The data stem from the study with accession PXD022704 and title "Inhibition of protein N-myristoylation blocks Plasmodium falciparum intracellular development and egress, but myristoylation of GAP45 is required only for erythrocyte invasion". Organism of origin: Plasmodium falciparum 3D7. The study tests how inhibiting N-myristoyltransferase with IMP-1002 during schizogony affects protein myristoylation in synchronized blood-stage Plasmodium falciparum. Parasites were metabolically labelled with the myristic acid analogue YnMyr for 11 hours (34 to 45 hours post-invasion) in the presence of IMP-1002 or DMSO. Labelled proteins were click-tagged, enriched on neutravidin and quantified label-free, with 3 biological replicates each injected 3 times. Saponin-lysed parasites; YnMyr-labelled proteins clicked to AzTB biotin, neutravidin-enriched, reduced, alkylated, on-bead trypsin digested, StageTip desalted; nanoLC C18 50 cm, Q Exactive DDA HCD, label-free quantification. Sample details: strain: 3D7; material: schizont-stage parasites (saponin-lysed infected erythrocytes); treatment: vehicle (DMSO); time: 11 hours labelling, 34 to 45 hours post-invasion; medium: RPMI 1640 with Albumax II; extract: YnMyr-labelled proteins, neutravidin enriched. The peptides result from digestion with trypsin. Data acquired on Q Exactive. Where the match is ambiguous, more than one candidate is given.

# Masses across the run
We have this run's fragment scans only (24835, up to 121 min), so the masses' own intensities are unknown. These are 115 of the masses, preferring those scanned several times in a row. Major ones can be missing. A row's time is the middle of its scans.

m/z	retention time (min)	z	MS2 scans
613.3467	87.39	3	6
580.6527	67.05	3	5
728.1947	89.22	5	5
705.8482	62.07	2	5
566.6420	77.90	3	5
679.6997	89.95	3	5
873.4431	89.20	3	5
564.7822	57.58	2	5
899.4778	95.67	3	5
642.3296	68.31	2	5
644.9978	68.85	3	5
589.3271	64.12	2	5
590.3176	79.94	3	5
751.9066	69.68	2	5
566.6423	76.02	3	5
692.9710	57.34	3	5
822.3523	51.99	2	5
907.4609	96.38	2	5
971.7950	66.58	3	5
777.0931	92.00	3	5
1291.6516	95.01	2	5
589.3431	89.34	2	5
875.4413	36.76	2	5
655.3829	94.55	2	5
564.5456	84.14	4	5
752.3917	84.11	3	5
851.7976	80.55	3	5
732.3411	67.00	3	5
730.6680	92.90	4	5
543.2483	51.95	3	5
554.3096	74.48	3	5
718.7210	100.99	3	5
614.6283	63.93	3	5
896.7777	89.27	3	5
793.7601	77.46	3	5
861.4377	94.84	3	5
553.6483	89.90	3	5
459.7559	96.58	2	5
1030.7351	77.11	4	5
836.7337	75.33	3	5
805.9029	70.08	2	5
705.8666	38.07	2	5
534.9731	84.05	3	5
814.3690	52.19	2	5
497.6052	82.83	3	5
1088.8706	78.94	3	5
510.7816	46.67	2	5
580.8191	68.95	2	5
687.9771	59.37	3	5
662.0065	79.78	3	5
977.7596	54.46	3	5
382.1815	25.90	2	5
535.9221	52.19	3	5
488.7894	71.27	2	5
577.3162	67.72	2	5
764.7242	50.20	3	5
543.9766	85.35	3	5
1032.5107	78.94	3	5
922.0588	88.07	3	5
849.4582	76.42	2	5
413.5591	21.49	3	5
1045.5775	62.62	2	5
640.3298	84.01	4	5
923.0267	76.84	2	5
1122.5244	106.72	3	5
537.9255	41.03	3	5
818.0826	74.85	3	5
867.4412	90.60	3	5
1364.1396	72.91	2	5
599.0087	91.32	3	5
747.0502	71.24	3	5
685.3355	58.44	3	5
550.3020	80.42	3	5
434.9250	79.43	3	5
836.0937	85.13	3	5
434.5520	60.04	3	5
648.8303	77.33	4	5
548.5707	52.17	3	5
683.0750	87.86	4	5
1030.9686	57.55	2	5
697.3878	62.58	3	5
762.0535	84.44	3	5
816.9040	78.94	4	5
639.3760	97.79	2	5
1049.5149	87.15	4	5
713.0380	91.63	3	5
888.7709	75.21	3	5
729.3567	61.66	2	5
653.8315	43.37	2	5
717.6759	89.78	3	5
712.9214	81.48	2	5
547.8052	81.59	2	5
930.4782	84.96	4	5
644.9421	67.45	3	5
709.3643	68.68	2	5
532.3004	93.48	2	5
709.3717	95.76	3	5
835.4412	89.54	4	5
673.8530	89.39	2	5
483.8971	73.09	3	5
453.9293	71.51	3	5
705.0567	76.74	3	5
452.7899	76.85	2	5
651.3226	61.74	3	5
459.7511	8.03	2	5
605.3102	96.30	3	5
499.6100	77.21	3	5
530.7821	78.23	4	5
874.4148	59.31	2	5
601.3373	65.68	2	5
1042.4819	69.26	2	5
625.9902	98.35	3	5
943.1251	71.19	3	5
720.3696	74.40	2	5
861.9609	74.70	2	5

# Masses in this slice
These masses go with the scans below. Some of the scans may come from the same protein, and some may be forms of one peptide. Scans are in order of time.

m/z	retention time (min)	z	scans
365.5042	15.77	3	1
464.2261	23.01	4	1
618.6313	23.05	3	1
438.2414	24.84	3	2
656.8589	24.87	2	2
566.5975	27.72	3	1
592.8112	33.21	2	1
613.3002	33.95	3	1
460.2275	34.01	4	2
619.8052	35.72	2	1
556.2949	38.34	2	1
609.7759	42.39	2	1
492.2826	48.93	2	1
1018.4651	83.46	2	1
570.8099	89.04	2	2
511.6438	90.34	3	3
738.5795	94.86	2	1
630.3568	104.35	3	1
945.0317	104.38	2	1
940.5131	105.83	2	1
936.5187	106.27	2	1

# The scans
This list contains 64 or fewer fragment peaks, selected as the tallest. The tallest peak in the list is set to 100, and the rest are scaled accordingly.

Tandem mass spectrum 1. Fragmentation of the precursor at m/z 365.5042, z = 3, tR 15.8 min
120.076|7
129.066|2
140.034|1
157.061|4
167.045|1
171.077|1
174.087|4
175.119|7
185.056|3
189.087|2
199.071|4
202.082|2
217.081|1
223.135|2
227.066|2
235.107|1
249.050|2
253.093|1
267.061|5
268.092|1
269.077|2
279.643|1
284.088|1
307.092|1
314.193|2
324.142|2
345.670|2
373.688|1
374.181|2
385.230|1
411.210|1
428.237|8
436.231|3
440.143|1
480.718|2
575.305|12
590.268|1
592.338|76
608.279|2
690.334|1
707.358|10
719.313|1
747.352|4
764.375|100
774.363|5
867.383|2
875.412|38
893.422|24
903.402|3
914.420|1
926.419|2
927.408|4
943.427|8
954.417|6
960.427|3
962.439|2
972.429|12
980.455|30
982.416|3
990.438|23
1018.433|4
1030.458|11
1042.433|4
Fragment ions: 175.12 = y1, 223.14 = y3 2+, 707.36 = y5, 764.38 = y6, 893.42 = y7, 980.46 = y8, 202.08 = b2, 314.19 = y2-NH3, 428.24 = y3-NH3, 575.31 = y4-NH3, 690.33 = y5-NH3, 345.67 = y5-NH3 2+, 747.35 = y6-NH3, 373.69 = y6-H2O 2+, 374.18 = y6-NH3 2+, 875.41 = y7-H2O, 962.44 = y8-H2O, 185.06 = b2-NH3, 174.09 = a2, 189.09 = internal SE-CO, 199.07 = internal SE-H2O, 217.08 = internal SE
Rank 1: NSEGDFNRR
Posterior probability: 99%
Source protein: TMEM205-like domain-containing protein (PF3D7_1237700, Q8I546)

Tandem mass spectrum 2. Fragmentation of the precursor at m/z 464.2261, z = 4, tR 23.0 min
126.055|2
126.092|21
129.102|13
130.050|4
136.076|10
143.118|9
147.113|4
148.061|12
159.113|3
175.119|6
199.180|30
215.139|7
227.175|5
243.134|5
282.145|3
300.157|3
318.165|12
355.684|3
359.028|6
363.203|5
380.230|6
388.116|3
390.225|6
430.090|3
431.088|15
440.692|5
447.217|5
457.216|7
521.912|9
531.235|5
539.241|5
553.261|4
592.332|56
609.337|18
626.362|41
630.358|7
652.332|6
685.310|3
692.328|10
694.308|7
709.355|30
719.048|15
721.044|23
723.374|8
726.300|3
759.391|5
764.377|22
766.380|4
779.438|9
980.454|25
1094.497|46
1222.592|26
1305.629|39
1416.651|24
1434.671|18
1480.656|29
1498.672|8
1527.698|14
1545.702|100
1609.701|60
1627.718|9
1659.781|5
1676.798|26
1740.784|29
Against scan 1, this peptide measures about 759.38 Da heavier. Shared peaks include scan 1's y1, y6 and y8.
Fragment ions: 175.12 = y1, 592.33 = y4, 764.38 = y6, 447.22 = y7 2+, 980.45 = y8, 1094.50 = y9, 1222.59 = y10, 685.31 = y11 2+, 457.22 = y11 3+, 1498.67 = y12, 1627.72 = y13, 1740.78 = y14, 227.18 = b2, 539.24 = y9-NH3 2+, 1305.63 = y11-CH4SO, 1434.67 = y12-CH4SO, 1480.66 = y12-H2O, 1609.70 = y13-H2O, 1676.80 = y14-CH4SO, 199.18 = a2
Rank 1: LLEEM[+15.9949]KNSEGDFNRR
Posterior probability: 99%
Source protein: TMEM205-like domain-containing protein (PF3D7_1237700, Q8I546)

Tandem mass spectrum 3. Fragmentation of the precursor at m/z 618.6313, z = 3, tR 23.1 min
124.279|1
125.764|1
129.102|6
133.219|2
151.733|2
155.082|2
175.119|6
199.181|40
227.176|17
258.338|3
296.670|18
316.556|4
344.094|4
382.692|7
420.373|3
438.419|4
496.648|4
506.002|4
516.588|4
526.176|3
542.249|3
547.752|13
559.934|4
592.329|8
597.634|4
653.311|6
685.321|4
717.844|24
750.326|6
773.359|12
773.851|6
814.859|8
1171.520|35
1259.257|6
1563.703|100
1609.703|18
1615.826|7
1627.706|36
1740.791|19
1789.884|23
Same neutral mass as scan 2, at another charge and at about the same time. The peaks in common include that scan's b2, y1, y4, y11 2+, y13 and y14.
Fragment ions: 175.12 = y1, 592.33 = y4, 296.67 = y4 2+, 382.69 = y6 2+, 547.75 = y9 2+, 685.32 = y11 2+, 1627.71 = y13, 1740.79 = y14, 227.18 = b2, 1563.70 = y13-CH4SO, 1609.70 = y13-H2O, 199.18 = a2
Rank 1: LLEEM[+15.9949]KNSEGDFNRR
Posterior probability: 99%
Source protein: TMEM205-like domain-containing protein (PF3D7_1237700, Q8I546)

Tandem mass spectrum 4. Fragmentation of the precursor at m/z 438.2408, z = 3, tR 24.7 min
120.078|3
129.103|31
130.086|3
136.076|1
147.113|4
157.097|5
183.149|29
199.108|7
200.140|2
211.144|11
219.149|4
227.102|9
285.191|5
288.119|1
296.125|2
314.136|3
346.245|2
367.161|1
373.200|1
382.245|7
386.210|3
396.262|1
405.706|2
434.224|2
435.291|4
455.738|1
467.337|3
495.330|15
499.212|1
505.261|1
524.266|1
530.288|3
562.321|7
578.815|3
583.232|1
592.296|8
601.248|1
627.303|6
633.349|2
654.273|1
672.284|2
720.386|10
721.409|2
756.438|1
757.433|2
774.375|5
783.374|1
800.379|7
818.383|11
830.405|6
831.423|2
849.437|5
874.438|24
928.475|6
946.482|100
Fragment ions: 147.11 = y1, 346.25 = y3, 562.32 = y5, 633.35 = y6, 720.39 = y7, 849.44 = y8, 946.48 = y9, 530.29 = y10 2+, 578.82 = y11 2+, 386.21 = y11 3+, 157.10 = b2, 130.09 = y1-NH3, 831.42 = y8-H2O, 928.48 = y9-H2O, 129.10 = a2, 183.15 = internal PL-CO, 199.11 = internal PE-CO, 200.14 = internal AK, 211.14 = internal PL, 227.10 = internal PE, 288.12 = internal ESA, 296.13 = internal PES-H2O, 314.14 = internal PES, 601.25 = internal PESASE
Rank 1: GVPLPESASEAKK
Posterior probability: 99%
Source protein: TMEM205-like domain-containing protein (PF3D7_1237700, Q8I546)

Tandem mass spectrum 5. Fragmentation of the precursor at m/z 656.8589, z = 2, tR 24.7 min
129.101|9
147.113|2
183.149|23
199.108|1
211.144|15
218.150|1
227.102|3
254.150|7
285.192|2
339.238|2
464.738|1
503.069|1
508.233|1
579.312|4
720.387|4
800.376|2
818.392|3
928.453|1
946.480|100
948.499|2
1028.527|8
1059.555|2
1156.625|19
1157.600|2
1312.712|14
Same neutral mass as scan 4, in a different charge state and at about the same time. The peaks in common include scan 4's y1, y7 and y9.
Fragment ions: 147.11 = y1, 720.39 = y7, 946.48 = y9, 1059.56 = y10, 1156.63 = y11, 254.15 = b3, 464.74 = y9-H2O 2+, 129.10 = a2, 1312.71 = p, 183.15 = internal PL-CO, 199.11 = internal PE-CO, 211.14 = internal PL, 227.10 = internal PE
Rank 1: GVPLPESASEAKK
Posterior probability: 90%
Source protein: TMEM205-like domain-containing protein (PF3D7_1237700, Q8I546)

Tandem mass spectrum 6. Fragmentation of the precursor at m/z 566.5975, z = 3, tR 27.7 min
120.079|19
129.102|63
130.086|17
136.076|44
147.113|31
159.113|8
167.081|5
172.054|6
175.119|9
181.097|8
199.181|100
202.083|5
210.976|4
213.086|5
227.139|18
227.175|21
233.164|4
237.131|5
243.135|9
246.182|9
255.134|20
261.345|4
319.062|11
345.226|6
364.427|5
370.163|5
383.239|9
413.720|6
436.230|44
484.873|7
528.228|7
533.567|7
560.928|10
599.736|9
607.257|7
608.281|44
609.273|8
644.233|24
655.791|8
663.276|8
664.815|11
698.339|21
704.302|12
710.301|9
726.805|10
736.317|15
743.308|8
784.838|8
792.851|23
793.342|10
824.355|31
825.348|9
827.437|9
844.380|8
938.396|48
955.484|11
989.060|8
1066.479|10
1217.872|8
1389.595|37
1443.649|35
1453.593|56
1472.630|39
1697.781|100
Against scan 3, this peptide measures about 156.10 Da lighter. Shared peaks include that scan's b2 and y1. Shifted by that mass: that scan's y4 to 436.23 (y3 here).
Fragment ions: 175.12 = y1, 436.23 = y3, 608.28 = y5, 824.36 = y7, 938.40 = y8, 1066.48 = y9, 736.32 = y12 2+, 792.85 = y13 2+, 227.18 = b2, 663.28 = y11-NH3 2+, 1453.59 = y12-H2O, 199.18 = a2, 560.93 = p-NH3 3+, 1697.78 = p, 120.08 = imm(F)
Rank 1: LLEEM[+15.9949]KNSEGDFNR
Posterior probability: 99%
Source protein: TMEM205-like domain-containing protein (PF3D7_1237700, Q8I546)

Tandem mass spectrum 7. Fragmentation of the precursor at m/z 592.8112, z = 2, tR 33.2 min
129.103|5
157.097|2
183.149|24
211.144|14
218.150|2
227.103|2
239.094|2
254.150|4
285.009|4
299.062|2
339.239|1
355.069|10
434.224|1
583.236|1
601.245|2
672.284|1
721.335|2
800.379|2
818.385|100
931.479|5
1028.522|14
Relative to scan 4, the neutral mass is about 128.09 Da lighter. Shared peaks include that scan's b2. Shifted by that mass: that scan's y3 to 218.15 (y2 here), y5 to 434.22 (y4 here), y8 to 721.34 (y7 here), y9 to 818.39 (y8 here).
Fragment ions: 218.15 = y2, 434.22 = y4, 721.34 = y7, 818.39 = y8, 931.48 = y9, 1028.52 = y10, 157.10 = b2, 254.15 = b3, 800.38 = y8-H2O, 129.10 = a2, 183.15 = internal PL-CO, 211.14 = internal PL, 227.10 = internal PE, 601.25 = internal PESASE
Rank 1: GVPLPESASEAK
Posterior probability: 99%
Source protein: TMEM205-like domain-containing protein (PF3D7_1237700, Q8I546)

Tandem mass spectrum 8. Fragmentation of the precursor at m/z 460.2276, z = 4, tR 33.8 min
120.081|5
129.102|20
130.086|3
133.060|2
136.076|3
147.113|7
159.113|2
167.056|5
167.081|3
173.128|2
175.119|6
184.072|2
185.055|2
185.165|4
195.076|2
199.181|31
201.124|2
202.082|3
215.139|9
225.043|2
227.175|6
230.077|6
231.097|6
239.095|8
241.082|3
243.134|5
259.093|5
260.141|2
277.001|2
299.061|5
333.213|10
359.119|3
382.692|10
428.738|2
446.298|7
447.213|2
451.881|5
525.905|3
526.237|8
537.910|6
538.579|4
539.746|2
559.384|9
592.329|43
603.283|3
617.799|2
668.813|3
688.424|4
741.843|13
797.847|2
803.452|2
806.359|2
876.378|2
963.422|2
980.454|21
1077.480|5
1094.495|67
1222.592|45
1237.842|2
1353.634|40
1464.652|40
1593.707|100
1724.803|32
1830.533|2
Relative to scan 3, this peptide measures about 15.99 Da lighter. Shared peaks include that scan's b2, y1, y4 and y6 2+. Moved by the same mass: scan 3's y14 to 1724.80.
Fragment ions: 175.12 = y1, 592.33 = y4, 382.69 = y6 2+, 447.21 = y7 2+, 980.45 = y8, 1094.50 = y9, 1222.59 = y10, 1353.63 = y11, 451.88 = y11 3+, 741.84 = y12 2+, 806.36 = y13 2+, 537.91 = y13 3+, 1724.80 = y14, 227.18 = b2, 963.42 = y8-NH3, 1077.48 = y9-NH3, 603.28 = y10-NH3 2+, 668.81 = y11-NH3 2+, 1464.65 = y12-H2O, 1593.71 = y13-H2O, 797.85 = y13-NH3 2+, 199.18 = a2, 184.07 = internal NS-H2O, 202.08 = internal NS, 215.14 = internal LE-CO, 231.10 = internal EE-CO, 241.08 = internal EE-H2O, 243.13 = internal LE, 259.09 = internal EE, 260.14 = internal MK, 120.08 = imm(F)
Rank 1: LLEEMKNSEGDFNRR
Posterior probability: 99%
Source protein: TMEM205-like domain-containing protein (PF3D7_1237700, Q8I546)

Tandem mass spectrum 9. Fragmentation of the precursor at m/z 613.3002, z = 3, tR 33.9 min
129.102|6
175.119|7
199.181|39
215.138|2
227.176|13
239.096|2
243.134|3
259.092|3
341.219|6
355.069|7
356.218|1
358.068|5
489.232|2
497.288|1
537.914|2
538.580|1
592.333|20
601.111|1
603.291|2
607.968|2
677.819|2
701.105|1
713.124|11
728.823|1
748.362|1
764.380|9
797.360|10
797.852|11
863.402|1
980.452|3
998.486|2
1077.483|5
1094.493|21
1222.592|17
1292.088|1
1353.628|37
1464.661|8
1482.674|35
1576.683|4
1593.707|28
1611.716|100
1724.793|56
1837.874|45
Same neutral mass as scan 8, in a different charge state and at about the same time. Shared peaks include that scan's y1, y4, y8, y9, y10, y11, y13 3+ and y14.
Fragment ions: 175.12 = y1, 592.33 = y4, 764.38 = y6, 980.45 = y8, 1094.49 = y9, 1222.59 = y10, 1353.63 = y11, 1482.67 = y12, 1611.72 = y13, 537.91 = y13 3+, 1724.79 = y14, 227.18 = b2, 356.22 = b3, 603.29 = y10-NH3 2+, 1464.66 = y12-H2O, 1593.71 = y13-H2O, 797.36 = y13-H2O 2+, 797.85 = y13-NH3 2+, 199.18 = a2, 1837.87 = p, 215.14 = internal LE-CO, 243.13 = internal LE, 259.09 = internal EE
Rank 1: LLEEMKNSEGDFNRR
Posterior probability: 99%
Source protein: TMEM205-like domain-containing protein (PF3D7_1237700, Q8I546)

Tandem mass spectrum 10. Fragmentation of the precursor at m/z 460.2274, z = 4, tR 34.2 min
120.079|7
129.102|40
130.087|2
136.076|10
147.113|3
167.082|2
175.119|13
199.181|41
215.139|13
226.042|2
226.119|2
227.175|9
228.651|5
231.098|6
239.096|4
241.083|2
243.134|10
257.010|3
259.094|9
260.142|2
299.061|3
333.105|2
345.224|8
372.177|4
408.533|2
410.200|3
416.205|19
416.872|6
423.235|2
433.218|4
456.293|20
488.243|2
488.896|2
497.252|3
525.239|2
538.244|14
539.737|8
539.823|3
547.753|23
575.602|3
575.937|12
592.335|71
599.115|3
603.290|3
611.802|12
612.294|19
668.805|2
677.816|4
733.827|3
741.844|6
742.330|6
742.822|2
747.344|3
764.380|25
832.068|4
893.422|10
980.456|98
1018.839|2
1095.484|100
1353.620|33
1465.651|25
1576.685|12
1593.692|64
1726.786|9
Same precursor as scan 8 and at about the same time. Shared peaks include scan 8's b2, y1, y4, y8, y11 and y12 2+.
Fragment ions: 175.12 = y1, 592.34 = y4, 764.38 = y6, 893.42 = y7, 980.46 = y8, 547.75 = y9 2+, 611.80 = y10 2+, 1353.62 = y11, 741.84 = y12 2+, 575.60 = y14 3+, 227.18 = b2, 603.29 = y10-NH3 2+, 668.81 = y11-NH3 2+, 1465.65 = y12-NH3, 1593.69 = y13-H2O, 199.18 = a2, 215.14 = internal LE-CO, 231.10 = internal EE-CO, 241.08 = internal EE-H2O, 243.13 = internal LE, 259.09 = internal EE, 260.14 = internal MK, 372.18 = internal LEE, 120.08 = imm(F)
Rank 1: LLEEMKNSEGDFNRR
Posterior probability: 99%
Source protein: TMEM205-like domain-containing protein (PF3D7_1237700, Q8I546)

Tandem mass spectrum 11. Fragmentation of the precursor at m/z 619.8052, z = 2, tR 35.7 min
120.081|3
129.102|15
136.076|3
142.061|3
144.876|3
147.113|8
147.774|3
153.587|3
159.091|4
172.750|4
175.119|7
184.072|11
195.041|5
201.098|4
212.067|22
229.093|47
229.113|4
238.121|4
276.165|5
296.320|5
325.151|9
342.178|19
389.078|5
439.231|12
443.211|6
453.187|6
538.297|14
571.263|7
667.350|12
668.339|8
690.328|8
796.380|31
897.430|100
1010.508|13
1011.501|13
Fragment ions: 175.12 = y1, 276.17 = y2, 439.23 = y3, 538.30 = y4, 667.35 = y5, 796.38 = y6, 897.43 = y7, 1010.51 = y8, 229.09 = b2, 342.18 = b3, 212.07 = b2-NH3, 325.15 = b3-NH3, 201.10 = a2, 136.08 = imm(Y)
Rank 1: NNITEEVYTR
Posterior probability: 99%
Source protein: Structural maintenance of chromosomes protein 1, putative (PF3D7_1130700, Q8II57)

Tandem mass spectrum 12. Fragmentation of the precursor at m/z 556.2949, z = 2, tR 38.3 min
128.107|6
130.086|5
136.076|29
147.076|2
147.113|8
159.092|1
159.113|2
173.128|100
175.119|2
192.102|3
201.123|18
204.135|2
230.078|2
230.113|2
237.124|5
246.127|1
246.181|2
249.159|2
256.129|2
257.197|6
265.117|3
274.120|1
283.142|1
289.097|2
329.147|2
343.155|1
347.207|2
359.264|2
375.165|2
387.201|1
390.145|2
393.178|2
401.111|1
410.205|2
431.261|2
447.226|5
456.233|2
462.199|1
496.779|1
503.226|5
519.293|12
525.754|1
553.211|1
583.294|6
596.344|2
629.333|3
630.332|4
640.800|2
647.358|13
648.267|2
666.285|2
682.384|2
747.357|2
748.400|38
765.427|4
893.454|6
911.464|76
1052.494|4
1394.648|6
Fragment ions: 147.11 = y1, 246.18 = y2, 359.26 = y3, 519.29 = y4, 647.36 = y5, 748.40 = y6, 911.46 = y7, 456.23 = y7 2+, 201.12 = b2, 130.09 = y1-NH3, 630.33 = y5-NH3, 893.45 = y7-H2O, 447.23 = b4-H2O, 173.13 = a2, 230.11 = internal TQ, 237.12 = internal YT-CO, 246.13 = internal C[+57.0215]I-CO, 265.12 = internal YT, 274.12 = internal C[+57.0215]I, 289.10 = internal QC[+57.0215], 375.17 = internal YTQ-H2O, 390.15 = internal TQC[+57.0215], 393.18 = internal YTQ, 503.23 = internal TQC[+57.0215]I, 136.08 = imm(Y)
Rank 1: SIYTQC[+57.0215]IVK
Posterior probability: 99%
Source protein: Alpha-soluble NSF attachment protein, putative (PF3D7_0509000, Q8I0X0)

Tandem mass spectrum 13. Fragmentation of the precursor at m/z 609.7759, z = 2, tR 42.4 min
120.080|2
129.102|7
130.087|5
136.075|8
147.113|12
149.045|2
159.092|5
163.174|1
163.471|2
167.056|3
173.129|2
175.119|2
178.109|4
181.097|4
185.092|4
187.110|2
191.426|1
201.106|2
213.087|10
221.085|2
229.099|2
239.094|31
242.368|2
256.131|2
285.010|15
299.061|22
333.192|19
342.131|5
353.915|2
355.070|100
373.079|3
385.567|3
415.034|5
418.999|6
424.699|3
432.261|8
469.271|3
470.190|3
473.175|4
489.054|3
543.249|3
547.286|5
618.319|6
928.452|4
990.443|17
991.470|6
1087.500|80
Fragment ions: 147.11 = y1, 333.19 = y2, 432.26 = y3, 547.29 = y4, 618.32 = y5, 990.44 = y8, 1087.50 = y9, 229.10 = b2, 473.18 = b4, 129.10 = y1-H2O, 130.09 = y1-NH3, 201.11 = a2, 342.13 = internal PDE, 470.19 = internal PDEQ, 159.09 = imm(W)
Rank 1: MPDEQADVWK
Posterior probability: 99%
Source protein: Calcium load-activated calcium channel (PF3D7_1362300, Q8ID84)

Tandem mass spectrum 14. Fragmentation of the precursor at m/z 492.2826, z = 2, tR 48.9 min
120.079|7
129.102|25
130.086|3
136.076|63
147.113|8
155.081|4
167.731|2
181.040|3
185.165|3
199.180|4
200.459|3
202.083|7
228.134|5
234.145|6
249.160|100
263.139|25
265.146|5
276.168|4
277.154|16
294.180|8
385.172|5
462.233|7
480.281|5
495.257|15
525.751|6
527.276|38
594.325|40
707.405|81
Fragment ions: 147.11 = y1, 294.18 = y2, 495.26 = y4, 594.33 = y5, 707.41 = y6, 277.15 = b2, 129.10 = y1-H2O, 130.09 = y1-NH3, 276.17 = y2-H2O, 249.16 = a2, 202.08 = internal SN, 120.08 = imm(F), 136.08 = imm(Y)
Rank 1: YIIVSNFK
Posterior probability: 90%
Source protein: Structural maintenance of chromosomes protein 1, putative (PF3D7_1130700, Q8II57)

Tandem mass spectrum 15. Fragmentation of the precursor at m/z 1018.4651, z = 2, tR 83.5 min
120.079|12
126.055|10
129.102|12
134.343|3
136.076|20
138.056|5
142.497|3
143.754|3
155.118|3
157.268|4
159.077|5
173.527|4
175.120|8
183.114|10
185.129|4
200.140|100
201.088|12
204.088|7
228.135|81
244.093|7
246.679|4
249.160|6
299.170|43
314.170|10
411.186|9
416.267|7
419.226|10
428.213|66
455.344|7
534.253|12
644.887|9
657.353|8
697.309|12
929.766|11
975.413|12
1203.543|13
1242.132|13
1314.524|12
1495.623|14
Fragment ions: 419.23 = y4, 534.25 = y5, 697.31 = y6, 975.41 = y8, 1495.62 = y12, 228.14 = b2, 299.17 = b3, 428.21 = b4, 129.10 = y1-H2O, 411.19 = b4-NH3, 200.14 = a2, 159.08 = internal AS, 185.13 = internal IA, 201.09 = internal AE, 314.17 = internal IAE, 136.08 = imm(Y)
Rank 1: NIAEIYEDLYDYDNASK
Posterior probability: 95%
Source protein: Alpha-soluble NSF attachment protein, putative (PF3D7_0509000, Q8I0X0)

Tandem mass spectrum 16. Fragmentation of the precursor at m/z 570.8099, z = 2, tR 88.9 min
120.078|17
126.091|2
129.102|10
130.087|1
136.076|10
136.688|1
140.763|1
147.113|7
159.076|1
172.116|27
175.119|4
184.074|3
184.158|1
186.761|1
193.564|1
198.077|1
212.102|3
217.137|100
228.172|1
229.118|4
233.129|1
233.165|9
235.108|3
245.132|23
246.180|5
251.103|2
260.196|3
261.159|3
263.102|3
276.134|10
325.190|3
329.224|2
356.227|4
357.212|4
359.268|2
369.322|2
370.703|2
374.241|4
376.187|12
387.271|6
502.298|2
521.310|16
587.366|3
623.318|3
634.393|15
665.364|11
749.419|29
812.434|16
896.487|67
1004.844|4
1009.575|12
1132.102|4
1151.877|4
Fragment ions: 147.11 = y1, 246.18 = y2, 374.24 = y3, 521.31 = y4, 261.16 = y4 2+, 634.39 = y5, 749.42 = y6, 896.49 = y7, 1009.58 = y8, 245.13 = b2, 129.10 = y1-H2O, 130.09 = y1-NH3, 228.17 = y2-H2O, 356.23 = y3-H2O, 357.21 = y3-NH3, 217.14 = a2, 229.12 = internal DI, 235.11 = internal FD-CO, 263.10 = internal FD, 276.13 = internal FQ, 376.19 = internal LFD
Rank 1: MLFDIFQVK
Posterior probability: 99%
Source protein: Copper transport protein (PF3D7_1421900, Q8ILN2)

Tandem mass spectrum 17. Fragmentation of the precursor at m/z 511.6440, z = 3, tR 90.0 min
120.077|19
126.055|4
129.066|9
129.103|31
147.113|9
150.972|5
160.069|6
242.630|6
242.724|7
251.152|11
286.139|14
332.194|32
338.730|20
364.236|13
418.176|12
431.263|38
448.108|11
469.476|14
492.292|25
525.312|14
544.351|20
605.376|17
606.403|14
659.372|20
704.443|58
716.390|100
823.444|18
Fragment ions: 147.11 = y1, 332.19 = y3, 431.26 = y4, 544.35 = y5, 659.37 = y6, 716.39 = y7, 129.07 = b2, 492.29 = b5, 605.38 = b6, 704.44 = b7, 129.10 = y1-H2O, 251.15 = internal LH, 286.14 = internal IGD, 364.24 = internal ILH
Rank 1: AGILHIVIGDLVNAK
Posterior probability: 99%
Source protein: Alpha-soluble NSF attachment protein, putative (PF3D7_0509000, Q8I0X0)

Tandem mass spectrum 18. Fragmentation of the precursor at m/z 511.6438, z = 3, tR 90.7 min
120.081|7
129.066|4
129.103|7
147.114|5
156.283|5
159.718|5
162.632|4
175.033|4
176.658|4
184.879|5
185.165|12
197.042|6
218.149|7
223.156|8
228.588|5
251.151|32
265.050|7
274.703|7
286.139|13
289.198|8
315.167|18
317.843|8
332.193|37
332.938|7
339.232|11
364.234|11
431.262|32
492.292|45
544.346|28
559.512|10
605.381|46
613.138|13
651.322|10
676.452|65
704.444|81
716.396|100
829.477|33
Same precursor as scan 17. Recurring here: scan 17's b5, b6, b7, y1, y3, y4, y5 and y7.
Fragment ions: 147.11 = y1, 218.15 = y2, 332.19 = y3, 431.26 = y4, 544.35 = y5, 716.40 = y7, 829.48 = y8, 129.07 = b2, 492.29 = b5, 605.38 = b6, 704.44 = b7, 129.10 = y1-H2O, 315.17 = y3-NH3, 676.45 = a7, 223.16 = internal LH-CO, 251.15 = internal LH, 286.14 = internal IGD, 364.23 = internal ILH
Rank 1: AGILHIVIGDLVNAK
Posterior probability: 99%
Source protein: Alpha-soluble NSF attachment protein, putative (PF3D7_0509000, Q8I0X0)

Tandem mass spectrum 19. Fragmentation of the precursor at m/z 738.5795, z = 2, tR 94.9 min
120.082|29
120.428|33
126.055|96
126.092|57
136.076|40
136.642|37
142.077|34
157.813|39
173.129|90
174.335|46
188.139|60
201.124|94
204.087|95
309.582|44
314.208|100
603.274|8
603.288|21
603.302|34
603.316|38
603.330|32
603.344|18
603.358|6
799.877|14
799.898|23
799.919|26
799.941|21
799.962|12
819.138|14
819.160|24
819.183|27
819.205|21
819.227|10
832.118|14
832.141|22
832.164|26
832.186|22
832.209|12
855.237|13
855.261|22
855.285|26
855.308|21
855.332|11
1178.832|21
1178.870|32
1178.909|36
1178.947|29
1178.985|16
Fragment ions: no ion series assigned
Rank 1: no peptide assigned

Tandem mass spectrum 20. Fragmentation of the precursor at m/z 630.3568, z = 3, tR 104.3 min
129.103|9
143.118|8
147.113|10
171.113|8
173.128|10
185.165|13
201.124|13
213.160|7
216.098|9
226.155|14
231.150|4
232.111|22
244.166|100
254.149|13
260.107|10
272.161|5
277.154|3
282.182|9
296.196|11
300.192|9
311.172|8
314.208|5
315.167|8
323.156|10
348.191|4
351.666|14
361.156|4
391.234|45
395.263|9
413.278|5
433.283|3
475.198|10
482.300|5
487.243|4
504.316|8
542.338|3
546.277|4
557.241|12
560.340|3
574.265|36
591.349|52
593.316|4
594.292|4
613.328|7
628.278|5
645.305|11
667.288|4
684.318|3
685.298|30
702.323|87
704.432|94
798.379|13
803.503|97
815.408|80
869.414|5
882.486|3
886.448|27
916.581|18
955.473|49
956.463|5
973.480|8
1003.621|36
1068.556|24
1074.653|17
Fragment ions: 147.11 = y1, 244.17 = y2, 391.23 = y3, 504.32 = y4, 591.35 = y5, 704.43 = y6, 803.50 = y7, 916.58 = y8, 1003.62 = y9, 1074.65 = y10, 260.11 = b2, 361.16 = b3, 475.20 = b4, 574.27 = b5, 645.31 = b6, 702.32 = b7, 815.41 = b8, 886.45 = b9, 973.48 = b10, 129.10 = y1-H2O, 226.16 = y2-H2O, 557.24 = b5-NH3, 628.28 = b6-NH3, 684.32 = b7-H2O, 685.30 = b7-NH3, 798.38 = b8-NH3, 869.41 = b9-NH3, 955.47 = b10-H2O, 956.46 = b10-NH3, 1068.56 = b11-H2O, 232.11 = a2, 143.12 = internal VA-CO, 171.11 = internal VA, 173.13 = internal VT-CO, 185.17 = internal LV-CO, 201.12 = internal VT, 213.16 = internal LV, 216.10 = internal TN, 254.15 = internal LAS-H2O, 272.16 = internal LAS, 282.18 = internal SLV-H2O, 296.20 = internal ISL-H2O, 300.19 = internal SLV, 314.21 = internal ISL, 315.17 = internal VTN, 348.19 = internal SLF, 413.28 = internal SLVI
Rank 1: C[+57.0215]VTNVAGLASLVISLFPK
Posterior probability: 99%
Source protein: TMEM205-like domain-containing protein (PF3D7_1237700, Q8I546)

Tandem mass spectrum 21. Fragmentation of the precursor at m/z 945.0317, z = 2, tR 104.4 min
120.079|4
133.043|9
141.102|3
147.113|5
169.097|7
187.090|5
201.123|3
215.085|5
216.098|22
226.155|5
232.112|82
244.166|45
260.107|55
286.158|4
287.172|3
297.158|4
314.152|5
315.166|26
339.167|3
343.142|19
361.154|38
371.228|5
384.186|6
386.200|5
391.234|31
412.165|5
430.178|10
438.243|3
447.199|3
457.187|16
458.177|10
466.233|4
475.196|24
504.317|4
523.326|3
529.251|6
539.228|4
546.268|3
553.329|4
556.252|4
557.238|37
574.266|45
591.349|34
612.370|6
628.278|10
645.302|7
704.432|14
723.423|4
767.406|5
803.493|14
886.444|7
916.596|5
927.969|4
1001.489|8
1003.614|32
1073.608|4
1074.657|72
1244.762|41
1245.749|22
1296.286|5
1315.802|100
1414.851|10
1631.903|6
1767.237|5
Same neutral mass as scan 20, at another charge and at about the same time. Shared peaks include that scan's y1, y2, y3, y4, y5, y6, y9 and y10.
Fragment ions: 147.11 = y1, 244.17 = y2, 391.23 = y3, 504.32 = y4, 591.35 = y5, 704.43 = y6, 1003.61 = y9, 1074.66 = y10, 1244.76 = y12, 1315.80 = y13, 260.11 = b2, 361.15 = b3, 475.20 = b4, 574.27 = b5, 645.30 = b6, 886.44 = b9, 226.16 = y2-H2O, 343.14 = b3-H2O, 457.19 = b4-H2O, 556.25 = b5-H2O, 557.24 = b5-NH3, 628.28 = b6-NH3, 133.04 = a1, 232.11 = a2, 447.20 = a4, 546.27 = a5, 201.12 = internal VT, 216.10 = internal TN, 297.16 = internal VTN-H2O, 315.17 = internal VTN, 371.23 = internal ASLV, 386.20 = internal TNVA, 120.08 = imm(F)
Rank 1: C[+57.0215]VTNVAGLASLVISLFPK
Posterior probability: 99%
Source protein: TMEM205-like domain-containing protein (PF3D7_1237700, Q8I546)

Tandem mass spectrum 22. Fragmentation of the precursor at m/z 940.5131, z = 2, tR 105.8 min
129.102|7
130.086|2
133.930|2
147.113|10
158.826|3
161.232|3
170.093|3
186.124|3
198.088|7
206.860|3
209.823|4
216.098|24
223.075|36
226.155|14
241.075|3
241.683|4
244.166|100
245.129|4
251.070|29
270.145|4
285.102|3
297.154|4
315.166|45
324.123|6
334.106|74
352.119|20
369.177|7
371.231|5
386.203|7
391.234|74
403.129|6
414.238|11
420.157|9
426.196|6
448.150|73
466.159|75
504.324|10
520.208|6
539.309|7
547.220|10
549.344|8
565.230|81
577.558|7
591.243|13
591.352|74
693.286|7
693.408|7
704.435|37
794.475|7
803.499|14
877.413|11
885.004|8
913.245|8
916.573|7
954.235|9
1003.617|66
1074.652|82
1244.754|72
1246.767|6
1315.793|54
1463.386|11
Compared with scan 20, the neutral mass is about 9.04 Da lighter. Shared peaks include that scan's y3, y4, y5, y6, y7, y8, y9 and y10. Moved by the same mass: that scan's b2 to 251.07, b3 to 352.12, b4 to 466.16, b5 to 565.23, b7 to 693.29.
Fragment ions: 147.11 = y1, 244.17 = y2, 391.23 = y3, 504.32 = y4, 591.35 = y5, 704.44 = y6, 803.50 = y7, 916.57 = y8, 1003.62 = y9, 1074.65 = y10, 1244.75 = y12, 1315.79 = y13, 251.07 = b2, 352.12 = b3, 466.16 = b4, 565.23 = b5, 693.29 = b7, 877.41 = b9, 129.10 = y1-H2O, 130.09 = y1-NH3, 226.16 = y2-H2O, 334.11 = b3-H2O, 448.15 = b4-H2O, 547.22 = b5-H2O, 223.08 = a2, 324.12 = a3, 198.09 = internal TN-H2O, 216.10 = internal TN, 245.13 = internal FP, 297.15 = internal VTN-H2O, 315.17 = internal VTN, 371.23 = internal ASLV, 386.20 = internal TNVA, 414.24 = internal VTNV
Rank 1: C[+47.9847]VTNVAGLASLVISLFPK
Posterior probability: 85%
Source protein: TMEM205-like domain-containing protein (PF3D7_1237700, Q8I546)

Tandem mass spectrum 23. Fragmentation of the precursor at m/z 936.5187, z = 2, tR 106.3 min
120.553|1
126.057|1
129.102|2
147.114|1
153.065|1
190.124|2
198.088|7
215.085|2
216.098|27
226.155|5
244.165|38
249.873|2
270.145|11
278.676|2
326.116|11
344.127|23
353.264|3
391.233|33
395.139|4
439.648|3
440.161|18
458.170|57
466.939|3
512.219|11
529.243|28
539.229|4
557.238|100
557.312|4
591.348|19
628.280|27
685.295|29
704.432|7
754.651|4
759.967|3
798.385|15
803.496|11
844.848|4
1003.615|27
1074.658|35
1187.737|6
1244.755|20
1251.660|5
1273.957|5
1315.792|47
Compared with scan 20, the neutral mass is about 17.03 Da lighter. Recurring here: that scan's y1, y2, y3, y5, y6, y7, y9 and y10. Moved by the same mass: that scan's b3 to 344.13, b4 to 458.17, b5 to 557.24, b6 to 628.28, b7 to 685.30.
Fragment ions: 147.11 = y1, 244.17 = y2, 391.23 = y3, 591.35 = y5, 704.43 = y6, 803.50 = y7, 1003.62 = y9, 1074.66 = y10, 1187.74 = y11, 1244.76 = y12, 1315.79 = y13, 344.13 = b3, 458.17 = b4, 557.24 = b5, 628.28 = b6, 685.30 = b7, 798.39 = b8, 129.10 = y1-H2O, 226.16 = y2-H2O, 326.12 = b3-H2O, 440.16 = b4-H2O, 539.23 = b5-H2O, 215.09 = a2, 529.24 = a5, 198.09 = internal TN-H2O, 216.10 = internal TN
Rank 1: C[+39.9949]VTNVAGLASLVISLFPK
Posterior probability: 70%
Source protein: TMEM205-like domain-containing protein (PF3D7_1237700, Q8I546), if the peptide is right

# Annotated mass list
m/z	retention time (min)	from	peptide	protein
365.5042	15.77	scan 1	NSEGDFNRR	TMEM205-like domain-containing protein (Q8I546)
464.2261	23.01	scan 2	LLEEM[+15.9949]KNSEGDFNRR	TMEM205-like domain-containing protein (Q8I546)
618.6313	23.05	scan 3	LLEEM[+15.9949]KNSEGDFNRR	TMEM205-like domain-containing protein (Q8I546)
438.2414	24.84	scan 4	GVPLPESASEAKK	TMEM205-like domain-containing protein (Q8I546)
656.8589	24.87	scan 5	GVPLPESASEAKK	TMEM205-like domain-containing protein (Q8I546)
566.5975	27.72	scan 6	LLEEM[+15.9949]KNSEGDFNR	TMEM205-like domain-containing protein (Q8I546)
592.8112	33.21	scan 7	GVPLPESASEAK	TMEM205-like domain-containing protein (Q8I546)
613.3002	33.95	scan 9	LLEEMKNSEGDFNRR	TMEM205-like domain-containing protein (Q8I546)
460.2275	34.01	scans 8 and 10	LLEEMKNSEGDFNRR	TMEM205-like domain-containing protein (Q8I546)
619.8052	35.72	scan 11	NNITEEVYTR	Structural maintenance of chromosomes protein 1, putative (Q8II57)
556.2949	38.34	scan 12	SIYTQC[+57.0215]IVK	Alpha-soluble NSF attachment protein, putative (Q8I0X0)
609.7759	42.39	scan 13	MPDEQADVWK	Calcium load-activated calcium channel (Q8ID84)
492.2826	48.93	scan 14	YIIVSNFK	Structural maintenance of chromosomes protein 1, putative (Q8II57)
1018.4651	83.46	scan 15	NIAEIYEDLYDYDNASK	Alpha-soluble NSF attachment protein, putative (Q8I0X0)
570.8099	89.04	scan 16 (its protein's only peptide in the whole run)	MLFDIFQVK	Copper transport protein (Q8ILN2) (rests on one peptide)
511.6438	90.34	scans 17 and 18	AGILHIVIGDLVNAK	Alpha-soluble NSF attachment protein, putative (Q8I0X0)
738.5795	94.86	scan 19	unassigned	-
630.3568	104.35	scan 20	C[+57.0215]VTNVAGLASLVISLFPK	TMEM205-like domain-containing protein (Q8I546)
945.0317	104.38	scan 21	C[+57.0215]VTNVAGLASLVISLFPK	TMEM205-like domain-containing protein (Q8I546)
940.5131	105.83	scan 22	C[+47.9847]VTNVAGLASLVISLFPK	TMEM205-like domain-containing protein (Q8I546)
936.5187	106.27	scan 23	C[+39.9949]VTNVAGLASLVISLFPK (uncertain)	TMEM205-like domain-containing protein (Q8I546), if the peptide is right

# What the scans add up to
- Scans 1, 2, 3, 4, 5, 6, 7, 8, 9, 10, 20, 21 and 22: 6 peptides of TMEM205-like domain-containing protein (PF3D7_1237700, Q8I546). These scans cover residues 10-27 and 71-98 of its 210 residues. Scan 23 may belong here too.
- Scans 11 and 14: 2 peptides of Structural maintenance of chromosomes protein 1, putative (PF3D7_1130700, Q8II57). These scans cover residues 293-300 and 988-997 of its 1818 residues.
- Scans 12, 15, 17 and 18: 3 peptides of Alpha-soluble NSF attachment protein, putative (PF3D7_0509000, Q8I0X0). These scans cover residues 118-134, 151-159 and 202-216 of its 298 residues.